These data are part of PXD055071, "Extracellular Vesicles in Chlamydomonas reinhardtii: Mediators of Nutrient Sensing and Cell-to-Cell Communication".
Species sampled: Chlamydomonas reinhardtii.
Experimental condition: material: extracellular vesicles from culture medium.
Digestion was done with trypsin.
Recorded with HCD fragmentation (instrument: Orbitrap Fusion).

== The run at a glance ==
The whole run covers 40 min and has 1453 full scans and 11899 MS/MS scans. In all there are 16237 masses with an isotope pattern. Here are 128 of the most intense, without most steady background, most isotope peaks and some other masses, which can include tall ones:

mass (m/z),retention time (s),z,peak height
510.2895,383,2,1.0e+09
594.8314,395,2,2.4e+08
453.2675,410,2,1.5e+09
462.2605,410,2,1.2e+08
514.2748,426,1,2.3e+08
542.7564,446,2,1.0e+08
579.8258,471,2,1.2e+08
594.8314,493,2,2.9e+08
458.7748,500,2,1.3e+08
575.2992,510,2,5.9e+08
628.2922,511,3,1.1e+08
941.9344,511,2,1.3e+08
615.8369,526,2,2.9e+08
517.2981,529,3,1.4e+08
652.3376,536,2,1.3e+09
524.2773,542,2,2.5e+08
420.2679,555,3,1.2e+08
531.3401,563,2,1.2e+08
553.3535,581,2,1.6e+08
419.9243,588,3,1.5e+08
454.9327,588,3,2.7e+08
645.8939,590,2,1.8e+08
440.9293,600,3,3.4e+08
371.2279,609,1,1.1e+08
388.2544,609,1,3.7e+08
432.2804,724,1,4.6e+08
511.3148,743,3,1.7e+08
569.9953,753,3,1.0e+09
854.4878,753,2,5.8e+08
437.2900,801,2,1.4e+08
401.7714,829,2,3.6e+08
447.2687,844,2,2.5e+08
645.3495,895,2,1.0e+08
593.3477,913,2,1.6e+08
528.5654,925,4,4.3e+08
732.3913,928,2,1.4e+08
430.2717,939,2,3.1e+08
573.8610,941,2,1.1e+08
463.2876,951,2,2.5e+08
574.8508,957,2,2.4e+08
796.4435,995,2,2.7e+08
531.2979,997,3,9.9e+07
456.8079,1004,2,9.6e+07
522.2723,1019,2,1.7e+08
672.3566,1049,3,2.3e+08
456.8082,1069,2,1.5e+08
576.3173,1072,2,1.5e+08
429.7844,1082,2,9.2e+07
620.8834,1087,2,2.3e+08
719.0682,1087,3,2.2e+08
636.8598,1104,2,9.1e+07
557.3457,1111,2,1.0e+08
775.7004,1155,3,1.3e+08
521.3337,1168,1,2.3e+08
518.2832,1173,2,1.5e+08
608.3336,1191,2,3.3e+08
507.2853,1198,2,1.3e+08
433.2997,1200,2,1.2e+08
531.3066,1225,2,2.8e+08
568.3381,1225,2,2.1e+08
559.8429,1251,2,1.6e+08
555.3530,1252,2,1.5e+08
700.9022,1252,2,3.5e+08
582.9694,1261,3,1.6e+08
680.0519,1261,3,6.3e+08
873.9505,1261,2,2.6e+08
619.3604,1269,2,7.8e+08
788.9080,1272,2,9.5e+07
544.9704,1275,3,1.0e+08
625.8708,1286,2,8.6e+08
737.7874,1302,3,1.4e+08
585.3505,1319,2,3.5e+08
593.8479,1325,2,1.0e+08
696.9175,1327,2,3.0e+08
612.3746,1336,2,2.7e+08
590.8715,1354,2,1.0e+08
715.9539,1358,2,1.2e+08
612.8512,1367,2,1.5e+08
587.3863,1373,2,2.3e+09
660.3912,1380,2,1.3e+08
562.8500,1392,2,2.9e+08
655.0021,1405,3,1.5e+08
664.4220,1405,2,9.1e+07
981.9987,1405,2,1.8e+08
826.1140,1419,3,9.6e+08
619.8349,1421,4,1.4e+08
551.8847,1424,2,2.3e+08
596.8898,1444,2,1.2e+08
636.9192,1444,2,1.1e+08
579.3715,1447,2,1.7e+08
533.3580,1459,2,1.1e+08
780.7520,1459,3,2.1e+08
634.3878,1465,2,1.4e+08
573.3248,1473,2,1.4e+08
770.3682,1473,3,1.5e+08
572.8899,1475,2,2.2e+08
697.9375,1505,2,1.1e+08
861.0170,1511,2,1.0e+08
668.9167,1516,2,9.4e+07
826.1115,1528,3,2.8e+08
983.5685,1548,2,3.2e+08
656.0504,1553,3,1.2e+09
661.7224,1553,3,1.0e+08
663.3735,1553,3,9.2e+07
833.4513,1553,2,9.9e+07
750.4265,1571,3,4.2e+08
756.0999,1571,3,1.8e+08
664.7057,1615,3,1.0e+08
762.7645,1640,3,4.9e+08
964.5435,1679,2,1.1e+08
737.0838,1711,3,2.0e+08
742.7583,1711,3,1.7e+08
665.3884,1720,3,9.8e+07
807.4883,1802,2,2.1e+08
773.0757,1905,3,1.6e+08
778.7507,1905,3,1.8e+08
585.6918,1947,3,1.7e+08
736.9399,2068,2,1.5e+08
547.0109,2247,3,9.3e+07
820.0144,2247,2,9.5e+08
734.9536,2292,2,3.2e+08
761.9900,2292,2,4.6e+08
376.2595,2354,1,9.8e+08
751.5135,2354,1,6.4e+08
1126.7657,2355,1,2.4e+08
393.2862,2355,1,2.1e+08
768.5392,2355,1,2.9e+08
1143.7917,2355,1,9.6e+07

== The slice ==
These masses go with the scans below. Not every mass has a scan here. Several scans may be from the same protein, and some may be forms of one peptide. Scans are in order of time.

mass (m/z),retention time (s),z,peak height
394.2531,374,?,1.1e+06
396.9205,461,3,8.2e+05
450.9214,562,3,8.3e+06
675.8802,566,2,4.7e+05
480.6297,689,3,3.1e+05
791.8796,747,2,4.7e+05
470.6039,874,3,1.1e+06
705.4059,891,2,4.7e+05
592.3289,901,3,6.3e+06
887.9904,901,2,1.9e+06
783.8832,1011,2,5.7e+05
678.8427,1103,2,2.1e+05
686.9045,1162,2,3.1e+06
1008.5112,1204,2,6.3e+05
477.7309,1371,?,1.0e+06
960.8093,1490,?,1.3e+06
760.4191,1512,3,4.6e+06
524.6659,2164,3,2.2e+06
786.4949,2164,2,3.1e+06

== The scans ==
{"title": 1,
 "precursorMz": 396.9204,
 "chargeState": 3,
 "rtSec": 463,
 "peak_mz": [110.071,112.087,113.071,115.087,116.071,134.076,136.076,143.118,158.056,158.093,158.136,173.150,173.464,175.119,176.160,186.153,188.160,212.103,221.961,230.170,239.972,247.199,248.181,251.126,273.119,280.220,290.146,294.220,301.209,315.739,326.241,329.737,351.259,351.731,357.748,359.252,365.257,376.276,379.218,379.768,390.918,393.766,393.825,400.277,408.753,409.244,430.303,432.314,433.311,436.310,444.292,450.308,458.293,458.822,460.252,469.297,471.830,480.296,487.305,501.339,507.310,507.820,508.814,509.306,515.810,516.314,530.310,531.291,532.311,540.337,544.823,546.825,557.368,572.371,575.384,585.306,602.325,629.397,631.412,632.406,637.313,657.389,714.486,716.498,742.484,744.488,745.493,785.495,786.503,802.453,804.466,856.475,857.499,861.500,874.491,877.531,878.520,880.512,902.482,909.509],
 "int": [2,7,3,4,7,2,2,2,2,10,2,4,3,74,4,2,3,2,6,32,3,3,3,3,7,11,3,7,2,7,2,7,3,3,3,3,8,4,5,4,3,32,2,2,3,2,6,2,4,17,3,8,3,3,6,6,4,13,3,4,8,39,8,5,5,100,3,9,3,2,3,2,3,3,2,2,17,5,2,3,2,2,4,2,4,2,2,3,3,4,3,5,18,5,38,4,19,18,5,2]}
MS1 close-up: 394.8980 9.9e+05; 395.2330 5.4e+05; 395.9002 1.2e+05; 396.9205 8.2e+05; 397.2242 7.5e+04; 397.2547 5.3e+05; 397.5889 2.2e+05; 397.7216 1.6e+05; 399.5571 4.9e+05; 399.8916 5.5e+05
Candidate: (+229.16)-K(+229.16)AAGIDR
Posterior probability: 0.99
Not ruled out: none close
Source protein: Large ribosomal subunit protein uL11c (CHLRE_10g423650v5, A8ICE4)
Peaks accounted for:
175.119: y1
290.146: y2
460.252: y4
531.291: y5
602.325: y6
294.220: b1²⁺
329.737: b2²⁺
365.257: b3²⁺
393.766: b4²⁺
450.308: b5²⁺
507.820: b6²⁺
158.093: y1-NH3
273.119: y2-NH3
585.306: y6-NH3
390.918: prec-H2O³⁺
112.087: immonium R-NH3
230.170: cleaved tag

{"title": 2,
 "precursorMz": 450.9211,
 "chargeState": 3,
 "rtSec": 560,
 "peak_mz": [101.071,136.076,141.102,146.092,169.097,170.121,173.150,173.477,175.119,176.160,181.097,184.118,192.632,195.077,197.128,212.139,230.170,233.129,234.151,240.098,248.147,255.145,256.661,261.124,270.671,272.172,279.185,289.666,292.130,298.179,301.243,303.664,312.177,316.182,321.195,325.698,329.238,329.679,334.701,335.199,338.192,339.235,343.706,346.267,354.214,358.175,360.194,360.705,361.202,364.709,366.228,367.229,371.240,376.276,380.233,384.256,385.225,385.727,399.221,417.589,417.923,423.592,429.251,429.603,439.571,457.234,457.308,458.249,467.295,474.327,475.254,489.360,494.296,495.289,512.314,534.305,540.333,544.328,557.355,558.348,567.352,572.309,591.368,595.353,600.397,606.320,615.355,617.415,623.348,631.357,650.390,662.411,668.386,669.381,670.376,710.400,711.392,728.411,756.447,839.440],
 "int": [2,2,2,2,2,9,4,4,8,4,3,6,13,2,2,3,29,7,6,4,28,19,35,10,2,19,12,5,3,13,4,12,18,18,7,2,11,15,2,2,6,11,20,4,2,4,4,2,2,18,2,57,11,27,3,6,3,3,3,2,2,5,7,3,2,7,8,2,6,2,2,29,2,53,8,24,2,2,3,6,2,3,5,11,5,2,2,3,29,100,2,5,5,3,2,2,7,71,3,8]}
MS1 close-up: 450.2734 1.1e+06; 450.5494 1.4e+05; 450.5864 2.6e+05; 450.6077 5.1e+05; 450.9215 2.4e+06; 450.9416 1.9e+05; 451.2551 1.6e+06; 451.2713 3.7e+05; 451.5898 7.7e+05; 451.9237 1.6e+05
Candidate: (+229.16)-HQQPPYVPR
Posterior probability: 0.99
Not ruled out: none close
Source protein: Phototropin (PHOT, Q8LPD9)
Peaks accounted for:
175.119: y1
272.172: y2
371.240: y3
534.305: y4
631.357: y5
316.182: y5²⁺
728.411: y6
364.709: y6²⁺
367.229: b1
184.118: b1²⁺
495.289: b2
248.147: b2²⁺
623.348: b3
312.177: b3²⁺
360.705: b4²⁺
255.145: y2-NH3
354.214: y3-NH3
839.440: y7-NH3
606.320: b3-NH3
303.664: b3-NH3²⁺
339.235: a1
467.295: a2
595.353: a3
197.128: int VP
233.129: int PY-CO
261.124: int PY
358.175: int PPY
360.194: int PYV
101.071: immonium Q
136.076: immonium Y
230.170: cleaved tag

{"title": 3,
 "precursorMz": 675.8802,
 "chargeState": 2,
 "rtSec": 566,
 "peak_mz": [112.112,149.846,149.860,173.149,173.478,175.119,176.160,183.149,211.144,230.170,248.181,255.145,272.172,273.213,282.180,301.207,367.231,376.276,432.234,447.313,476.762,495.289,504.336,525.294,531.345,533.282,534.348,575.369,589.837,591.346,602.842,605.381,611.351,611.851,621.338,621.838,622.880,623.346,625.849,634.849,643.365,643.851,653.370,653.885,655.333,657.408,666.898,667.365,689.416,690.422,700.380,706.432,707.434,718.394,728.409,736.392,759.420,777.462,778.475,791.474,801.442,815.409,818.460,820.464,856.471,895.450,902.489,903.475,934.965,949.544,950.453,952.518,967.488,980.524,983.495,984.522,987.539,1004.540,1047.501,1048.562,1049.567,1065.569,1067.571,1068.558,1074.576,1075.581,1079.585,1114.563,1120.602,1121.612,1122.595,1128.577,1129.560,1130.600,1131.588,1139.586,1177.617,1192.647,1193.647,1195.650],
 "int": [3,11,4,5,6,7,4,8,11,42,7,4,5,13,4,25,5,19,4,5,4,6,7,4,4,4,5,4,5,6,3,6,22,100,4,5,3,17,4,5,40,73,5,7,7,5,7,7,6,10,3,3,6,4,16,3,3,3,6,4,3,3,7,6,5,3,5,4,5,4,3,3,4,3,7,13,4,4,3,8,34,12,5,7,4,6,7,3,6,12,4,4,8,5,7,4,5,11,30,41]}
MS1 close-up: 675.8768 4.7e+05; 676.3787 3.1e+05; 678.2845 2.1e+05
Same neutral mass as scan 2, in a different charge state and at about the same time. The peaks in common include that scan's b1, b2, b3, y1, y2 and y6.
Candidate: (+229.16)-HQQPPYVPR
Posterior probability: 0.90
Not ruled out: none close
Source protein: Phototropin (PHOT, Q8LPD9)
Peaks accounted for:
175.119: y1
272.172: y2
728.409: y6
856.471: y7
984.522: y8
367.231: b1
495.289: b2
623.346: b3
980.524: b6
1079.585: b7
255.145: y2-NH3
967.488: y8-NH3
952.518: a6
667.365: prec-NH3²⁺
230.170: cleaved tag

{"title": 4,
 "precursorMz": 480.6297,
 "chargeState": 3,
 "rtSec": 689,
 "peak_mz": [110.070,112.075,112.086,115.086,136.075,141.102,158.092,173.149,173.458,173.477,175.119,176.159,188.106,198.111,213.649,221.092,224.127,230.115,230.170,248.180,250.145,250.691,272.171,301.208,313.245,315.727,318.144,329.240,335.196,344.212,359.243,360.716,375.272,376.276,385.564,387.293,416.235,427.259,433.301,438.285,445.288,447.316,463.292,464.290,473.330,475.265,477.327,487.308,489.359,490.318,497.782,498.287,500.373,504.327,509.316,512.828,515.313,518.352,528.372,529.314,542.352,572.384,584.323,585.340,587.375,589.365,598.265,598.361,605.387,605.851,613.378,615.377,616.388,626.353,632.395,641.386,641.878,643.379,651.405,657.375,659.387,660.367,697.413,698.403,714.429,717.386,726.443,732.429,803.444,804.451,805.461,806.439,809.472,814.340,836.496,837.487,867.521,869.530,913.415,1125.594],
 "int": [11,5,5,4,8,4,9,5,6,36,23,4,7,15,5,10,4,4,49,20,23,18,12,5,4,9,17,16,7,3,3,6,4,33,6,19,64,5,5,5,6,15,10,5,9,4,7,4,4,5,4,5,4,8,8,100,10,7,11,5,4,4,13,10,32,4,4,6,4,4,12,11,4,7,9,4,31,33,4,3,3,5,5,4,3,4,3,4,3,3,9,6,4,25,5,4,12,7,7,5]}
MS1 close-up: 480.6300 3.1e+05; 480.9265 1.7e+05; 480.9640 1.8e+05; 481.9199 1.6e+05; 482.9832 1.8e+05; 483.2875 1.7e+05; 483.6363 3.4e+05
Candidate: (+229.16)-ADPALRPGGK(+229.16)
Posterior probability: 0.98
Not ruled out: none close
Source protein: IBR domain-containing protein (CHLRE_02g106000v5, A0A2K3E2L5)
Peaks accounted for:
376.276: y1
433.301: y2
490.318: y3
587.375: y4
512.828: y8²⁺
301.208: b1
416.235: b2
584.323: b4
697.413: b5
427.259: b6²⁺
359.243: y1-NH3
726.443: y5-NH3
836.496: b6-NH3
438.285: int PALR
112.086: immonium R-NH3
230.170: cleaved tag

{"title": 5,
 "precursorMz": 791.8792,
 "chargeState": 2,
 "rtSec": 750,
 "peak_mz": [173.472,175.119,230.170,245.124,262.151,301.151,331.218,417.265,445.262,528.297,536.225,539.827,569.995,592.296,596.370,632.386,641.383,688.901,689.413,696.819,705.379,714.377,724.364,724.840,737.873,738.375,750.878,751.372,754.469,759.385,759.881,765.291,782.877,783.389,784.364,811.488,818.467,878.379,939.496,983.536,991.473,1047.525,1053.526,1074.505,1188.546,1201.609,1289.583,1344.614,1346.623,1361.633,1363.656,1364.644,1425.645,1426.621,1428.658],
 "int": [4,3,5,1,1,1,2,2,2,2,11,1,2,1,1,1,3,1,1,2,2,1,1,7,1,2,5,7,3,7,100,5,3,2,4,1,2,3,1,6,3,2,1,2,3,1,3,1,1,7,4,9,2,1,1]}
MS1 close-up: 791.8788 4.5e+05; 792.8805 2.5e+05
Candidate: (+229.16)-TNM(+15.99)LLGGDNC(+57.02)SR
Posterior probability: 0.99
Not ruled out: none close
Source protein: ADP-ribosylglycohydrolase (CHLRE_11g477950v5, A0A2K3D8I0)
Peaks accounted for:
175.119: y1
262.151: y2
536.225: y4
765.291: y7
878.379: y8
991.473: y9
331.218: b1
445.262: b2
592.296: b3
705.379: b4
818.467: b5
1047.525: b8
245.124: y2-NH3
1074.505: y10-CH4SO
1188.546: y11-CH4SO
528.297: b3-CH4SO
641.383: b4-CH4SO
754.469: b5-CH4SO
811.488: b6-CH4SO
983.536: b8-CH4SO
417.265: a2
759.881: prec-CH4SO²⁺
782.877: prec-H2O²⁺
230.170: cleaved tag

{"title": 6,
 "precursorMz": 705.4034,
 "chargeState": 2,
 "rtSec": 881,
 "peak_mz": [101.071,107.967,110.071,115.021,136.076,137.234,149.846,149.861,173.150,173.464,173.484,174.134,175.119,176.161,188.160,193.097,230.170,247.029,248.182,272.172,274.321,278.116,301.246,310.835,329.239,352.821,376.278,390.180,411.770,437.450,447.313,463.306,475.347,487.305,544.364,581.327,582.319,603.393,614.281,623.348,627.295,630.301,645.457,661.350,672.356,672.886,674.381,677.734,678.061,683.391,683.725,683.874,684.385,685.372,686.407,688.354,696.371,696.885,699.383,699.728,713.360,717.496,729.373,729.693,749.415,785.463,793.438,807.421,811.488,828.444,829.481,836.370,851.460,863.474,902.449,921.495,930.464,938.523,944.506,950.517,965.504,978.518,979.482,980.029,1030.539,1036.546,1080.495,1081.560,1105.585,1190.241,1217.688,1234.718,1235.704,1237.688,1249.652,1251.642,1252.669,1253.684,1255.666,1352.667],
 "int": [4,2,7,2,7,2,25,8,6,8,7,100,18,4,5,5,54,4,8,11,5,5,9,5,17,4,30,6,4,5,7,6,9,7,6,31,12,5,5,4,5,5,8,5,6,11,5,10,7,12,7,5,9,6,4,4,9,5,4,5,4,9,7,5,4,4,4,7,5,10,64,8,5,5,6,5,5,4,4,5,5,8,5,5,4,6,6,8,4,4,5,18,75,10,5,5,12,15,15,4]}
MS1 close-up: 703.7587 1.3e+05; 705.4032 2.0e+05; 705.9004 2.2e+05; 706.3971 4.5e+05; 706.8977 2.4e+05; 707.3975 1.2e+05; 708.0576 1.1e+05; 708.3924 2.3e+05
Candidate: (+229.16)-VHDPELLTTR
Posterior probability: 0.95
Not ruled out: none close
Source protein: aspartate--tRNA ligase (CHLRE_06g279150v5, A8J1X8)
Peaks accounted for:
175.119: y1
829.481: y7
944.506: y8
1081.560: y9
329.239: b1
581.327: b3
807.421: b5
1217.688: b9-H2O
301.246: a1
696.885: prec-NH3²⁺
110.071: immonium H
230.170: cleaved tag

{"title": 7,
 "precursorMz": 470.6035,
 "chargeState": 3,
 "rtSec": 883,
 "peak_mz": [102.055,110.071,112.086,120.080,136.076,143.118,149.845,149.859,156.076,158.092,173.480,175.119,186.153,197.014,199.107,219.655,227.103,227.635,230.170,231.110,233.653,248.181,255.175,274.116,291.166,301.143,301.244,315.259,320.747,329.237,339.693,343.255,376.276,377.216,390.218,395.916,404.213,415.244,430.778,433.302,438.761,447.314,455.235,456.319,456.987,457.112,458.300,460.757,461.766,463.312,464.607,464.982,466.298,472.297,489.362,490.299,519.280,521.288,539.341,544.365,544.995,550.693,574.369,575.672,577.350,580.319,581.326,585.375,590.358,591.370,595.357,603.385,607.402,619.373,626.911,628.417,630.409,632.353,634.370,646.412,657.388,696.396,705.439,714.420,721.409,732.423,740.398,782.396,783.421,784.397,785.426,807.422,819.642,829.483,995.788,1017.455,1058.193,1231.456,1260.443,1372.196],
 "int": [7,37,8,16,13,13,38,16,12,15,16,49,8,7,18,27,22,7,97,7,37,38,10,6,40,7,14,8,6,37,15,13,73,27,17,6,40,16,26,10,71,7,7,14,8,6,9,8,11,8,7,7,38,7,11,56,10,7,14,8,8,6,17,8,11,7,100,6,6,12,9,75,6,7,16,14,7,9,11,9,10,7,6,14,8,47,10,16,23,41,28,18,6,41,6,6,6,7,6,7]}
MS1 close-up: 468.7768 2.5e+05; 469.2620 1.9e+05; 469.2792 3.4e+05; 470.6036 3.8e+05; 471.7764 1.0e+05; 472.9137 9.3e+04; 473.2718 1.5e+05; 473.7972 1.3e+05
The same neutral mass as scan 6, at another charge and at about the same time. The peaks in common include scan 6's b1, b3, b5, y1 and y7.
Candidate: (+229.16)-VHDPELLTTR
Posterior probability: 0.99
Not ruled out: none close
Source protein: aspartate--tRNA ligase (CHLRE_06g279150v5, A8J1X8)
Peaks accounted for:
175.119: y1
377.216: y3
490.299: y4
603.385: y5
732.423: y6
829.483: y7
415.244: y7²⁺
329.237: b1
466.298: b2
233.653: b2²⁺
581.326: b3
291.166: b3²⁺
339.693: b4²⁺
807.422: b5
404.213: b5²⁺
460.757: b6²⁺
158.092: y1-NH3
585.375: y5-H2O
714.420: y6-H2O
301.244: a1
199.107: int PE-CO
227.103: int PE
102.055: immonium E
110.071: immonium H
112.086: immonium R-NH3
230.170: cleaved tag

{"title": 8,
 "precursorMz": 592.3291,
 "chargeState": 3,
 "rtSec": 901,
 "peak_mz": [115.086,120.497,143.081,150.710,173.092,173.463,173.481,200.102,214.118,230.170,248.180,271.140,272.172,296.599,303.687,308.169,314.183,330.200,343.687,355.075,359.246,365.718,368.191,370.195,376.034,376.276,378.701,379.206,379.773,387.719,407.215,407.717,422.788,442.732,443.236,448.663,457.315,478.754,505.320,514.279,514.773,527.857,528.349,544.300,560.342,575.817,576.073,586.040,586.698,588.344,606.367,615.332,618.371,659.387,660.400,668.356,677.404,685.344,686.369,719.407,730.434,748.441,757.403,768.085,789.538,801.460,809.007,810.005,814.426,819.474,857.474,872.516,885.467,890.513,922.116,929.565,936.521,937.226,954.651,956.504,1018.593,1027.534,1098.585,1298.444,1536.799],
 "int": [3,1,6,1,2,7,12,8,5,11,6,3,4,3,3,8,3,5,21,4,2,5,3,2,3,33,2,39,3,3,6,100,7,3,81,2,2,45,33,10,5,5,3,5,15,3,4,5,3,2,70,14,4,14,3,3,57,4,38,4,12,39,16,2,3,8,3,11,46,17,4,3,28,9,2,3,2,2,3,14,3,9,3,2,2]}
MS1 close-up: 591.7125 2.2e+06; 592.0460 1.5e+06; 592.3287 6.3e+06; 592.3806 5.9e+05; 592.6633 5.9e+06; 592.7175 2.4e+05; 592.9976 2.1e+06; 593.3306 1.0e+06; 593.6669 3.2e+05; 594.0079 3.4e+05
Candidate: (+229.16)-AQDAAAGAAAAATEK(+229.16)
Posterior probability: 0.99
Not ruled out: none close
Source protein: ADP-ribosylglycohydrolase (CHLRE_11g477950v5, A0A2K3D8I0)
Peaks accounted for:
376.276: y1
505.320: y2
606.367: y3
303.687: y3²⁺
677.404: y4
748.441: y5
819.474: y6
890.513: y7
544.300: b3
615.332: b4
686.369: b5
757.403: b6
814.426: b7
885.467: b8
956.504: b9
1027.534: b10
1098.585: b11
359.246: y1-NH3
659.387: y4-H2O
330.200: y4-H2O²⁺
730.434: y5-H2O
365.718: y5-H2O²⁺
801.460: y6-H2O
872.516: y7-H2O
668.356: b5-H2O
857.474: a8
115.086: int AA-CO
143.081: int AA
173.092: int AT
200.102: int AAG
214.118: int AAA
271.140: int AAAG
230.170: cleaved tag

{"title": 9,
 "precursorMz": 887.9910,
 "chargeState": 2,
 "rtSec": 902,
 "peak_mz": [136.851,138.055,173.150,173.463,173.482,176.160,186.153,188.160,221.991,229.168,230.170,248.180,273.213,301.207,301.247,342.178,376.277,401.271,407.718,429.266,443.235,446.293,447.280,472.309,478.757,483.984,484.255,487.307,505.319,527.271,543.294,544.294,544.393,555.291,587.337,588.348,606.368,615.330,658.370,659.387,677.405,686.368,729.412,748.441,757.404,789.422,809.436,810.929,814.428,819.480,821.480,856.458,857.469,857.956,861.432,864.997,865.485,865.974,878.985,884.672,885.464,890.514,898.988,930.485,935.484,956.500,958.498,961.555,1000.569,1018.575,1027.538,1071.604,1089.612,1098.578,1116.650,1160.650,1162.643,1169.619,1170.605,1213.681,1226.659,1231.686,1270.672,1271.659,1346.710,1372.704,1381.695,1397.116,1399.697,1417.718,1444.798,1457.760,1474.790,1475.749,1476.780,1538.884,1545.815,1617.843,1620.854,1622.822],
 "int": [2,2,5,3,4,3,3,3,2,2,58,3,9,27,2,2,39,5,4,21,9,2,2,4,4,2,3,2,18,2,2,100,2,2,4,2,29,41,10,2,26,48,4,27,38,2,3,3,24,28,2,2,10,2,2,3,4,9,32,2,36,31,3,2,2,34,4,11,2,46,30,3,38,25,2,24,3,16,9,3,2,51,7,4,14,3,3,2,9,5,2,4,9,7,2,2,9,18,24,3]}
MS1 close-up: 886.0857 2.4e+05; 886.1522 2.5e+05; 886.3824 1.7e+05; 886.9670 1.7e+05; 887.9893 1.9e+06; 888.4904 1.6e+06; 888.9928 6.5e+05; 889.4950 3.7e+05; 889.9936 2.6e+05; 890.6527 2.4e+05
Same neutral mass as scan 8, at another charge and at about the same time. Shared peaks include that scan's b11, y1, y2, y3, y4, y5, y6 and y7.
Candidate: (+229.16)-AQDAAAGAAAAATEK(+229.16)
Posterior probability: 0.99
Not ruled out: none close
Source protein: ADP-ribosylglycohydrolase (CHLRE_11g477950v5, A0A2K3D8I0)
Peaks accounted for:
376.277: y1
505.319: y2
606.368: y3
677.405: y4
748.441: y5
819.480: y6
890.514: y7
961.555: y8
1018.575: y9
1089.612: y10
1160.650: y11
1231.686: y12
1346.710: y13
301.207: b1
429.266: b2
544.294: b3
615.330: b4
686.368: b5
757.404: b6
814.428: b7
885.464: b8
956.500: b9
1027.538: b10
1098.578: b11
1169.619: b12
1270.672: b13
1399.697: b14
487.307: y2-H2O
659.387: y4-H2O
1000.569: y9-H2O
1071.604: y10-H2O
1213.681: y12-H2O
527.271: b3-NH3
1381.695: b14-H2O
273.213: a1
401.271: a2
587.337: a4
658.370: a5
729.412: a6
857.469: a8
878.985: prec-H2O²⁺
230.170: cleaved tag

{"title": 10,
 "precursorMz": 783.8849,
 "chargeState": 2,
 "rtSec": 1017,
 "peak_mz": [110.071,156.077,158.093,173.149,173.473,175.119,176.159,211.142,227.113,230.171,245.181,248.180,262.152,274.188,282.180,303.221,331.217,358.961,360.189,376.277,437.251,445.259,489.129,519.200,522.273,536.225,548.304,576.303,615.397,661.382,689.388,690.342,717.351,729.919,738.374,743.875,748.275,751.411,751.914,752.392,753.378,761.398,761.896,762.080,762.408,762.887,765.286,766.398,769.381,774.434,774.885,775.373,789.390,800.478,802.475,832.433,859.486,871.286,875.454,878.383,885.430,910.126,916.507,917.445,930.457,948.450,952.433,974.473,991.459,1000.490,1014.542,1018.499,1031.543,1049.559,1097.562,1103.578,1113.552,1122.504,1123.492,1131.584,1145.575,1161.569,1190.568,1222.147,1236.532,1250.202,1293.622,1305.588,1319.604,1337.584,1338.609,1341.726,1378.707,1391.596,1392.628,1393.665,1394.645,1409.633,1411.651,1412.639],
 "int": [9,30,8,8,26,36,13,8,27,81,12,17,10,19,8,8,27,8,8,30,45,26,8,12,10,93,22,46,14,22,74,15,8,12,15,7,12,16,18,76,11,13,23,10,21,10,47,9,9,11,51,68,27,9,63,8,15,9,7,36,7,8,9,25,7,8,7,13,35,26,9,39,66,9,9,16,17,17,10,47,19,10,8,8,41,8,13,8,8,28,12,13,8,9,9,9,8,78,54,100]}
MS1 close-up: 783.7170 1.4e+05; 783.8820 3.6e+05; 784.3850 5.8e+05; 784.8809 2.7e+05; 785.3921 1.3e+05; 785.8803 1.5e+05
Compared with scan 5, this peptide measures about 15.99 Da lighter. Shared peaks include scan 5's b1, b2, y1, y2, y4, y7, y8 and y9. Shifted by that mass: scan 5's b3 to 576.303, b4 to 689.388, b5 to 802.475, b8 to 1031.543.
Candidate: (+229.16)-TNMLLGGDNC(+57.02)SR
Posterior probability: 0.99
Not ruled out: none close
Source protein: ADP-ribosylglycohydrolase (CHLRE_11g477950v5, A0A2K3D8I0)
Peaks accounted for:
175.119: y1
262.152: y2
536.225: y4
765.286: y7
878.383: y8
991.459: y9
1122.504: y10
1236.532: y11
331.217: b1
445.259: b2
576.303: b3
689.388: b4
802.475: b5
859.486: b6
916.507: b7
1031.543: b8
1145.575: b9
1305.588: b10
1392.628: b11
158.093: y1-NH3
519.200: y4-NH3
748.275: y7-NH3
303.221: a1
548.304: a3
774.885: prec-H2O²⁺
775.373: prec-NH3²⁺
230.171: cleaved tag

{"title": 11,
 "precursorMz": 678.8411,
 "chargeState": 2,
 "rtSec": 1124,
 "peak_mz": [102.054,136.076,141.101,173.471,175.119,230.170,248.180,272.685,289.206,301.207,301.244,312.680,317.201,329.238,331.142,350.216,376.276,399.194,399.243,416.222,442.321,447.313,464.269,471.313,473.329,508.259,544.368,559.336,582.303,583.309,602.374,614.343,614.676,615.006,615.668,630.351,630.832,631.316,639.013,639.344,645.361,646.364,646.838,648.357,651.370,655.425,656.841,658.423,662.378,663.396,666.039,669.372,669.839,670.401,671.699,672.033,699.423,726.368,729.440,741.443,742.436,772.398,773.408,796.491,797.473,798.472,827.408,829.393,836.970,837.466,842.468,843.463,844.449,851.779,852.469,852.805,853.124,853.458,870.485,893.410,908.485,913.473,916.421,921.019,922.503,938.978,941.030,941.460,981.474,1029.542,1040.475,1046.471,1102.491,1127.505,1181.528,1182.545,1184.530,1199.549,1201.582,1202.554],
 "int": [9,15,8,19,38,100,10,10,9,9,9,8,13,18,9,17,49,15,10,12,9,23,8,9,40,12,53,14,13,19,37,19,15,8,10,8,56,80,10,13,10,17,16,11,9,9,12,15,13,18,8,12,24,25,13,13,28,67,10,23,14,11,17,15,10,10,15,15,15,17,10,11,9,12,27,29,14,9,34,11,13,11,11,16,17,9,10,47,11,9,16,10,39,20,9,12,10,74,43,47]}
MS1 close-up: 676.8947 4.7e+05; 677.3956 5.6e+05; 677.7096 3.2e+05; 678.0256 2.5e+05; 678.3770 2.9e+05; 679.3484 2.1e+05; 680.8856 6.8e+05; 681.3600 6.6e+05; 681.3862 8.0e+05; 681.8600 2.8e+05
Candidate: (+229.16)-SFFDTNPSGR
Posterior probability: 0.98
Not ruled out: none close
Source protein: ABC transporter, multidrug resistance associated protein (CHLRE_13g564900v5, A0A2K3CZ64)
Peaks accounted for:
175.119: y1
416.222: y4
631.316: y6
893.410: y8
1040.475: y9
317.201: b1
464.269: b2
726.368: b4
827.408: b5
941.460: b6
1182.545: b9
399.194: y4-NH3
289.206: a1
669.839: prec-H2O²⁺
230.170: cleaved tag

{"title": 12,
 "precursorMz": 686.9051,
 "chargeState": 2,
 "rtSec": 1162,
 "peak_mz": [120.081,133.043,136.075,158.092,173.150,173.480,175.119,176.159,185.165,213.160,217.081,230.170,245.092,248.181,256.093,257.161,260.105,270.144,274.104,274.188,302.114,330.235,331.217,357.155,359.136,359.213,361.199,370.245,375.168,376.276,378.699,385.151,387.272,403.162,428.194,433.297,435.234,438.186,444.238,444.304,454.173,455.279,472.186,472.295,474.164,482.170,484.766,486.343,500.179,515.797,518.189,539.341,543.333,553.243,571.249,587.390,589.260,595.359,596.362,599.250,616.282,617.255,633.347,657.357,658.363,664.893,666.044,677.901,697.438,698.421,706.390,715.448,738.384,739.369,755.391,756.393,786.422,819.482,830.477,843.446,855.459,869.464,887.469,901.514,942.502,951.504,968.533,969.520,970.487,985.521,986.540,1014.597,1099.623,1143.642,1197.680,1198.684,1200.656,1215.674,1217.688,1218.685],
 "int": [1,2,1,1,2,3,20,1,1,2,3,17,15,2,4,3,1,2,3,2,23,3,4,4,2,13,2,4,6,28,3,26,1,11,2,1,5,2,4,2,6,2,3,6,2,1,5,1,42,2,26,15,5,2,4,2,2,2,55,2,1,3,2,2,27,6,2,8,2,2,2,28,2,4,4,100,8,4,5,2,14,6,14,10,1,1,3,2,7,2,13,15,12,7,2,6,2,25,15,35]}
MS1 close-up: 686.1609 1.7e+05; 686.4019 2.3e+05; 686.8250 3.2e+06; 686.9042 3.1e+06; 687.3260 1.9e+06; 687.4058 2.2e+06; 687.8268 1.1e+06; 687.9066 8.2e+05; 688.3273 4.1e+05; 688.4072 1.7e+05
Candidate: (+229.16)-ELADQTVLVR
Posterior probability: 0.99
Not ruled out: none close
Source protein: aspartate--tRNA ligase (CHLRE_06g279150v5, A8J1X8)
Peaks accounted for:
175.119: y1
274.188: y2
387.272: y3
486.343: y4
587.390: y5
715.448: y6
830.477: y7
901.514: y8
1014.597: y9
359.213: b1
472.295: b2
543.333: b3
658.363: b4
786.422: b5
887.469: b6
986.540: b7
1099.623: b8
1198.684: b9
158.092: y1-NH3
257.161: y2-NH3
370.245: y3-NH3
697.438: y6-H2O
698.421: y6-NH3
869.464: b6-H2O
968.533: b7-H2O
969.520: b7-NH3
331.217: a1
444.304: a2
677.901: prec-H2O²⁺
230.170: cleaved tag

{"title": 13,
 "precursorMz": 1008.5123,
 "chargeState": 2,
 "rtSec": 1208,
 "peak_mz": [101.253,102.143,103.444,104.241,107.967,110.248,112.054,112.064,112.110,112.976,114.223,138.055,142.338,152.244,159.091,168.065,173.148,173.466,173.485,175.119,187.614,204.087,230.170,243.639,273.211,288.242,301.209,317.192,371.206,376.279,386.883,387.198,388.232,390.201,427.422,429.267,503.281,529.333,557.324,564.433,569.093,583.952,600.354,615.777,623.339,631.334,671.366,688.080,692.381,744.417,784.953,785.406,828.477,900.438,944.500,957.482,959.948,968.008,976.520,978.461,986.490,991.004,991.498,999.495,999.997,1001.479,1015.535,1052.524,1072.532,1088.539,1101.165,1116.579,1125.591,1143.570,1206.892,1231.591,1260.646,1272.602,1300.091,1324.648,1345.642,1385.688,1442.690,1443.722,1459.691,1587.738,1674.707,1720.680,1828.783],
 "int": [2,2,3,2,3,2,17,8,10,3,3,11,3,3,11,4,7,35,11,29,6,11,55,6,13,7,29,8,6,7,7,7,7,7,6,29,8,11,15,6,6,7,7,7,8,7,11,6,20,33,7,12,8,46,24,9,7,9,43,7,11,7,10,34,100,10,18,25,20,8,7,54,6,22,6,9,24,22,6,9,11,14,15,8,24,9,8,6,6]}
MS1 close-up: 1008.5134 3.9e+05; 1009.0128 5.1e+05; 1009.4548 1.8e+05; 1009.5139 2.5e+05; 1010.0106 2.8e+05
Candidate: (+229.16)-AQQNNDTAAELGWAAAR
Posterior probability: 0.99
Not ruled out: none close
Source protein: ADP-ribosylglycohydrolase (CHLRE_11g477950v5, A0A2K3D8I0)
Peaks accounted for:
175.119: y1
317.192: y3
388.232: y4
631.334: y6
744.417: y7
944.500: y9
1015.535: y10
1116.579: y11
1231.591: y12
1345.642: y13
1459.691: y14
1587.738: y15
301.209: b1
429.267: b2
557.324: b3
671.366: b4
785.406: b5
900.438: b6
1001.479: b7
1072.532: b8
1143.570: b9
1272.602: b10
1385.688: b11
1442.690: b12
371.206: y4-NH3
273.211: a1
529.333: a3
999.495: prec-H2O²⁺
999.997: prec-NH3²⁺
159.091: immonium W
230.170: cleaved tag

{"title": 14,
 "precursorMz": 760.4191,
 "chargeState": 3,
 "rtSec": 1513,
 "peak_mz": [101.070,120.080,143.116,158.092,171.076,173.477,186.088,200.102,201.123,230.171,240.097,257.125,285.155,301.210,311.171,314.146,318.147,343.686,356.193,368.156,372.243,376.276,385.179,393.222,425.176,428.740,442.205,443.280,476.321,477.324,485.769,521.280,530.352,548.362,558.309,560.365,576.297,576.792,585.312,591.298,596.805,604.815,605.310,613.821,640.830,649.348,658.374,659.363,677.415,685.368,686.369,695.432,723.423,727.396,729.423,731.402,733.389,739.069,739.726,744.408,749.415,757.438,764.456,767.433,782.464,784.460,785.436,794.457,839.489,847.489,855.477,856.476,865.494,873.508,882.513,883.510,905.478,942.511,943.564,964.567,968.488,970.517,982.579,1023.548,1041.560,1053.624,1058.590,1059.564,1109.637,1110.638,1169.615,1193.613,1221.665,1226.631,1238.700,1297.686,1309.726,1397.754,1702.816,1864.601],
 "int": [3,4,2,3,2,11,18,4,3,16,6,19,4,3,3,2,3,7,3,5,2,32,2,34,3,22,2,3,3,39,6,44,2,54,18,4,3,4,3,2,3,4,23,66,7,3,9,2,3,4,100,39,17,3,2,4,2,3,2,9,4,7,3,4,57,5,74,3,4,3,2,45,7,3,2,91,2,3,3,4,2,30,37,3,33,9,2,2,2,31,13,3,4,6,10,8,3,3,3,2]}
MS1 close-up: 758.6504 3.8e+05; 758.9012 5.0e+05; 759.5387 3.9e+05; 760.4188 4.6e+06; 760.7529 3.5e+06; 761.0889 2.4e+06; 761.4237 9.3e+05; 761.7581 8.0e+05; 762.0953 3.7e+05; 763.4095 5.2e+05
Candidate: (+229.16)-AAADGAVANAQGAVTSFATK(+229.16)
Posterior probability: 0.99
Not ruled out: none close
Source protein: ADP-ribosylglycohydrolase (CHLRE_11g477950v5, A0A2K3D8I0)
Peaks accounted for:
376.276: y1
477.324: y2
548.362: y3
695.432: y4
782.464: y5
883.510: y6
982.579: y7
1053.624: y8
1110.638: y9
1238.700: y10
1309.726: y11
301.210: b1
372.243: b2
443.280: b3
558.309: b4
686.369: b6
785.436: b7
856.476: b8
970.517: b9
1041.560: b10
1169.615: b11
1226.631: b12
1297.686: b13
530.352: y3-H2O
677.415: y4-H2O
764.456: y5-H2O
865.494: y6-H2O
964.567: y7-H2O
1221.665: y10-NH3
767.433: b7-H2O
1023.548: b10-H2O
658.374: a6
757.438: a7
158.092: int AN-CO
186.088: int AN
200.102: int AQ
201.123: int VT
257.125: int ANA
285.155: int VAN
314.146: int NAQ
356.193: int AVAN
101.070: immonium Q
120.080: immonium F
230.171: cleaved tag

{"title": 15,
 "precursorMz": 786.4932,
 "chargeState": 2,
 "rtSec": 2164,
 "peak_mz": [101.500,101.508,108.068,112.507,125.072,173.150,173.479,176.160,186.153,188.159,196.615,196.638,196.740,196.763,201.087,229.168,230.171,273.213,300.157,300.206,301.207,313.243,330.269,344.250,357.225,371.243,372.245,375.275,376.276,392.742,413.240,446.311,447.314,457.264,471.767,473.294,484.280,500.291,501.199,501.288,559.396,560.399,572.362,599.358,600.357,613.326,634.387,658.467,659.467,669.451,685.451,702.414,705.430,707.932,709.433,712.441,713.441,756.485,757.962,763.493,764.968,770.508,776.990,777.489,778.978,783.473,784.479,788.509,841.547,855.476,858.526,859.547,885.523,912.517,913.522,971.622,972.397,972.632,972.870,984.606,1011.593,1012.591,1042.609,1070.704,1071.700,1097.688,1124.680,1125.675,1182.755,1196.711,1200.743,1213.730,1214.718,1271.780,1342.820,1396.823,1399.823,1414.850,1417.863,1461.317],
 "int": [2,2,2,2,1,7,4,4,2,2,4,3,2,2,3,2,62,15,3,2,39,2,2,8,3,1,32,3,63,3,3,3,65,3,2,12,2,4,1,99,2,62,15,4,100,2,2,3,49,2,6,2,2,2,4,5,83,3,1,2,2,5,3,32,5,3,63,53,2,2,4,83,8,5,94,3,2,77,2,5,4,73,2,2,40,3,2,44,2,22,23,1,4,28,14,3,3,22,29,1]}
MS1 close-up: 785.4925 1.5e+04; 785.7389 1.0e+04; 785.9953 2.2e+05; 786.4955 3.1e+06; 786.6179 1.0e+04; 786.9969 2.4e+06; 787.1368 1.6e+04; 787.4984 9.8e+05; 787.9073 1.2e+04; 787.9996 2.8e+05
Candidate: (+229.16)-AAEVLAEVLAK(+229.16)
Posterior probability: 0.99
Not ruled out: none close
Source protein: ADP-ribosylglycohydrolase (CHLRE_11g477950v5, A0A2K3D8I0)
Peaks accounted for:
376.276: y1
447.314: y2
560.399: y3
659.467: y4
788.509: y5
859.547: y6
972.632: y7
1071.700: y8
1200.743: y9
1271.780: y10
301.207: b1
372.245: b2
501.288: b3
600.357: b4
713.441: b5
784.479: b6
913.522: b7
1012.591: b8
1125.675: b9
1196.711: b10
273.213: a1
344.250: a2
473.294: a3
572.362: a4
756.485: a6
885.523: a7
777.489: prec-H2O²⁺
201.087: int AE
300.157: int AEV
413.240: int AEVL
230.171: cleaved tag

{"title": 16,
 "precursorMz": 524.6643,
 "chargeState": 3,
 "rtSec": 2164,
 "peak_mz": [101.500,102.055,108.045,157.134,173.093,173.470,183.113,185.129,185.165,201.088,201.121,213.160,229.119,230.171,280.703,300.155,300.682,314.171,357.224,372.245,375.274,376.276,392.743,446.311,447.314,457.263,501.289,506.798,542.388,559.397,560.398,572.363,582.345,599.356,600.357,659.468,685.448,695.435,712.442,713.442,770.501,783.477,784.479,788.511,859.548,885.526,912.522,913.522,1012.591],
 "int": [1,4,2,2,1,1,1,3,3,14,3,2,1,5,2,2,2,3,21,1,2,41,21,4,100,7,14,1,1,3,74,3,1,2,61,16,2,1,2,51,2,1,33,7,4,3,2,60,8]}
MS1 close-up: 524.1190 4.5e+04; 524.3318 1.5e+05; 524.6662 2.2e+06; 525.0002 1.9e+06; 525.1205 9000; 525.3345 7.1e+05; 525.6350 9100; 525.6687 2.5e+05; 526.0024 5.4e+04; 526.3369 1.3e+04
Same neutral mass as scan 15, in a different charge state and at about the same time. The peaks in common include scan 15's b7, b8, y1, y2, y3, y4, y5 and y6.
Candidate: (+229.16)-AAEVLAEVLAK(+229.16)
Posterior probability: 0.99
Not ruled out: none close
Source protein: ADP-ribosylglycohydrolase (CHLRE_11g477950v5, A0A2K3D8I0)
Peaks accounted for:
376.276: y1
447.314: y2
560.398: y3
280.703: y3²⁺
659.468: y4
788.511: y5
859.548: y6
372.245: b2
501.289: b3
600.357: b4
713.442: b5
784.479: b6
913.522: b7
1012.591: b8
542.388: y3-H2O
770.501: y5-H2O
582.345: b4-H2O
695.435: b5-H2O
572.363: a4
685.448: a5
885.526: a7
157.134: int LA-CO
173.093: int AE-CO
185.129: int LA
185.165: int VL-CO
201.088: int AE
213.160: int VL
229.119: int EV
300.155: int AEV
314.171: int LAE
102.055: immonium E
230.171: cleaved tag

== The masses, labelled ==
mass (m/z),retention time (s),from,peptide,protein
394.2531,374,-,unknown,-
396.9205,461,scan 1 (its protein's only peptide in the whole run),(+229.16)-K(+229.16)AAGIDR,Large ribosomal subunit protein uL11c (A8ICE4) (rests on one peptide)
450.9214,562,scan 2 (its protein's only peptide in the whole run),(+229.16)-HQQPPYVPR,PHOT (rests on one peptide)
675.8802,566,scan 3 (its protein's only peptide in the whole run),(+229.16)-HQQPPYVPR,PHOT (rests on one peptide)
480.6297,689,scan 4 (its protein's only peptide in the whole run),(+229.16)-ADPALRPGGK(+229.16),IBR domain-containing protein (A0A2K3E2L5) (rests on one peptide)
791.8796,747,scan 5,(+229.16)-TNM(+15.99)LLGGDNC(+57.02)SR,ADP-ribosylglycohydrolase (A0A2K3D8I0)
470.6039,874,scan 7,(+229.16)-VHDPELLTTR,aspartate--tRNA ligase (A8J1X8)
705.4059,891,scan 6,(+229.16)-VHDPELLTTR,aspartate--tRNA ligase (A8J1X8)
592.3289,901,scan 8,(+229.16)-AQDAAAGAAAAATEK(+229.16),ADP-ribosylglycohydrolase (A0A2K3D8I0)
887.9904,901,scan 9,(+229.16)-AQDAAAGAAAAATEK(+229.16),ADP-ribosylglycohydrolase (A0A2K3D8I0)
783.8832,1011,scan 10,(+229.16)-TNMLLGGDNC(+57.02)SR,ADP-ribosylglycohydrolase (A0A2K3D8I0)
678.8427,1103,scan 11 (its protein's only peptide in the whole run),(+229.16)-SFFDTNPSGR,"ABC transporter, multidrug resistance associated protein (A0A2K3CZ64) (rests on one peptide)"
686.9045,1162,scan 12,(+229.16)-ELADQTVLVR,aspartate--tRNA ligase (A8J1X8)
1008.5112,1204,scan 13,(+229.16)-AQQNNDTAAELGWAAAR,ADP-ribosylglycohydrolase (A0A2K3D8I0)
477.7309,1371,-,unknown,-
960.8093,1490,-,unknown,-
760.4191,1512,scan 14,(+229.16)-AAADGAVANAQGAVTSFATK(+229.16),ADP-ribosylglycohydrolase (A0A2K3D8I0)
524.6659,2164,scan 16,(+229.16)-AAEVLAEVLAK(+229.16),ADP-ribosylglycohydrolase (A0A2K3D8I0)
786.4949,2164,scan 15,(+229.16)-AAEVLAEVLAK(+229.16),ADP-ribosylglycohydrolase (A0A2K3D8I0)

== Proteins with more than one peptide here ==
- Scans 5, 8, 9, 10, 13, 14, 15 and 16: 5 peptides of ADP-ribosylglycohydrolase (CHLRE_11g477950v5, A0A2K3D8I0). These scans cover residues 176-192, 222-232, 282-293, 478-492 and 661-680 of its 1011 residues.
- Scans 6, 7 and 12: 2 peptides of aspartate--tRNA ligase (CHLRE_06g279150v5, A8J1X8). These scans cover residues 94-103 and 476-485 of its 545 residues.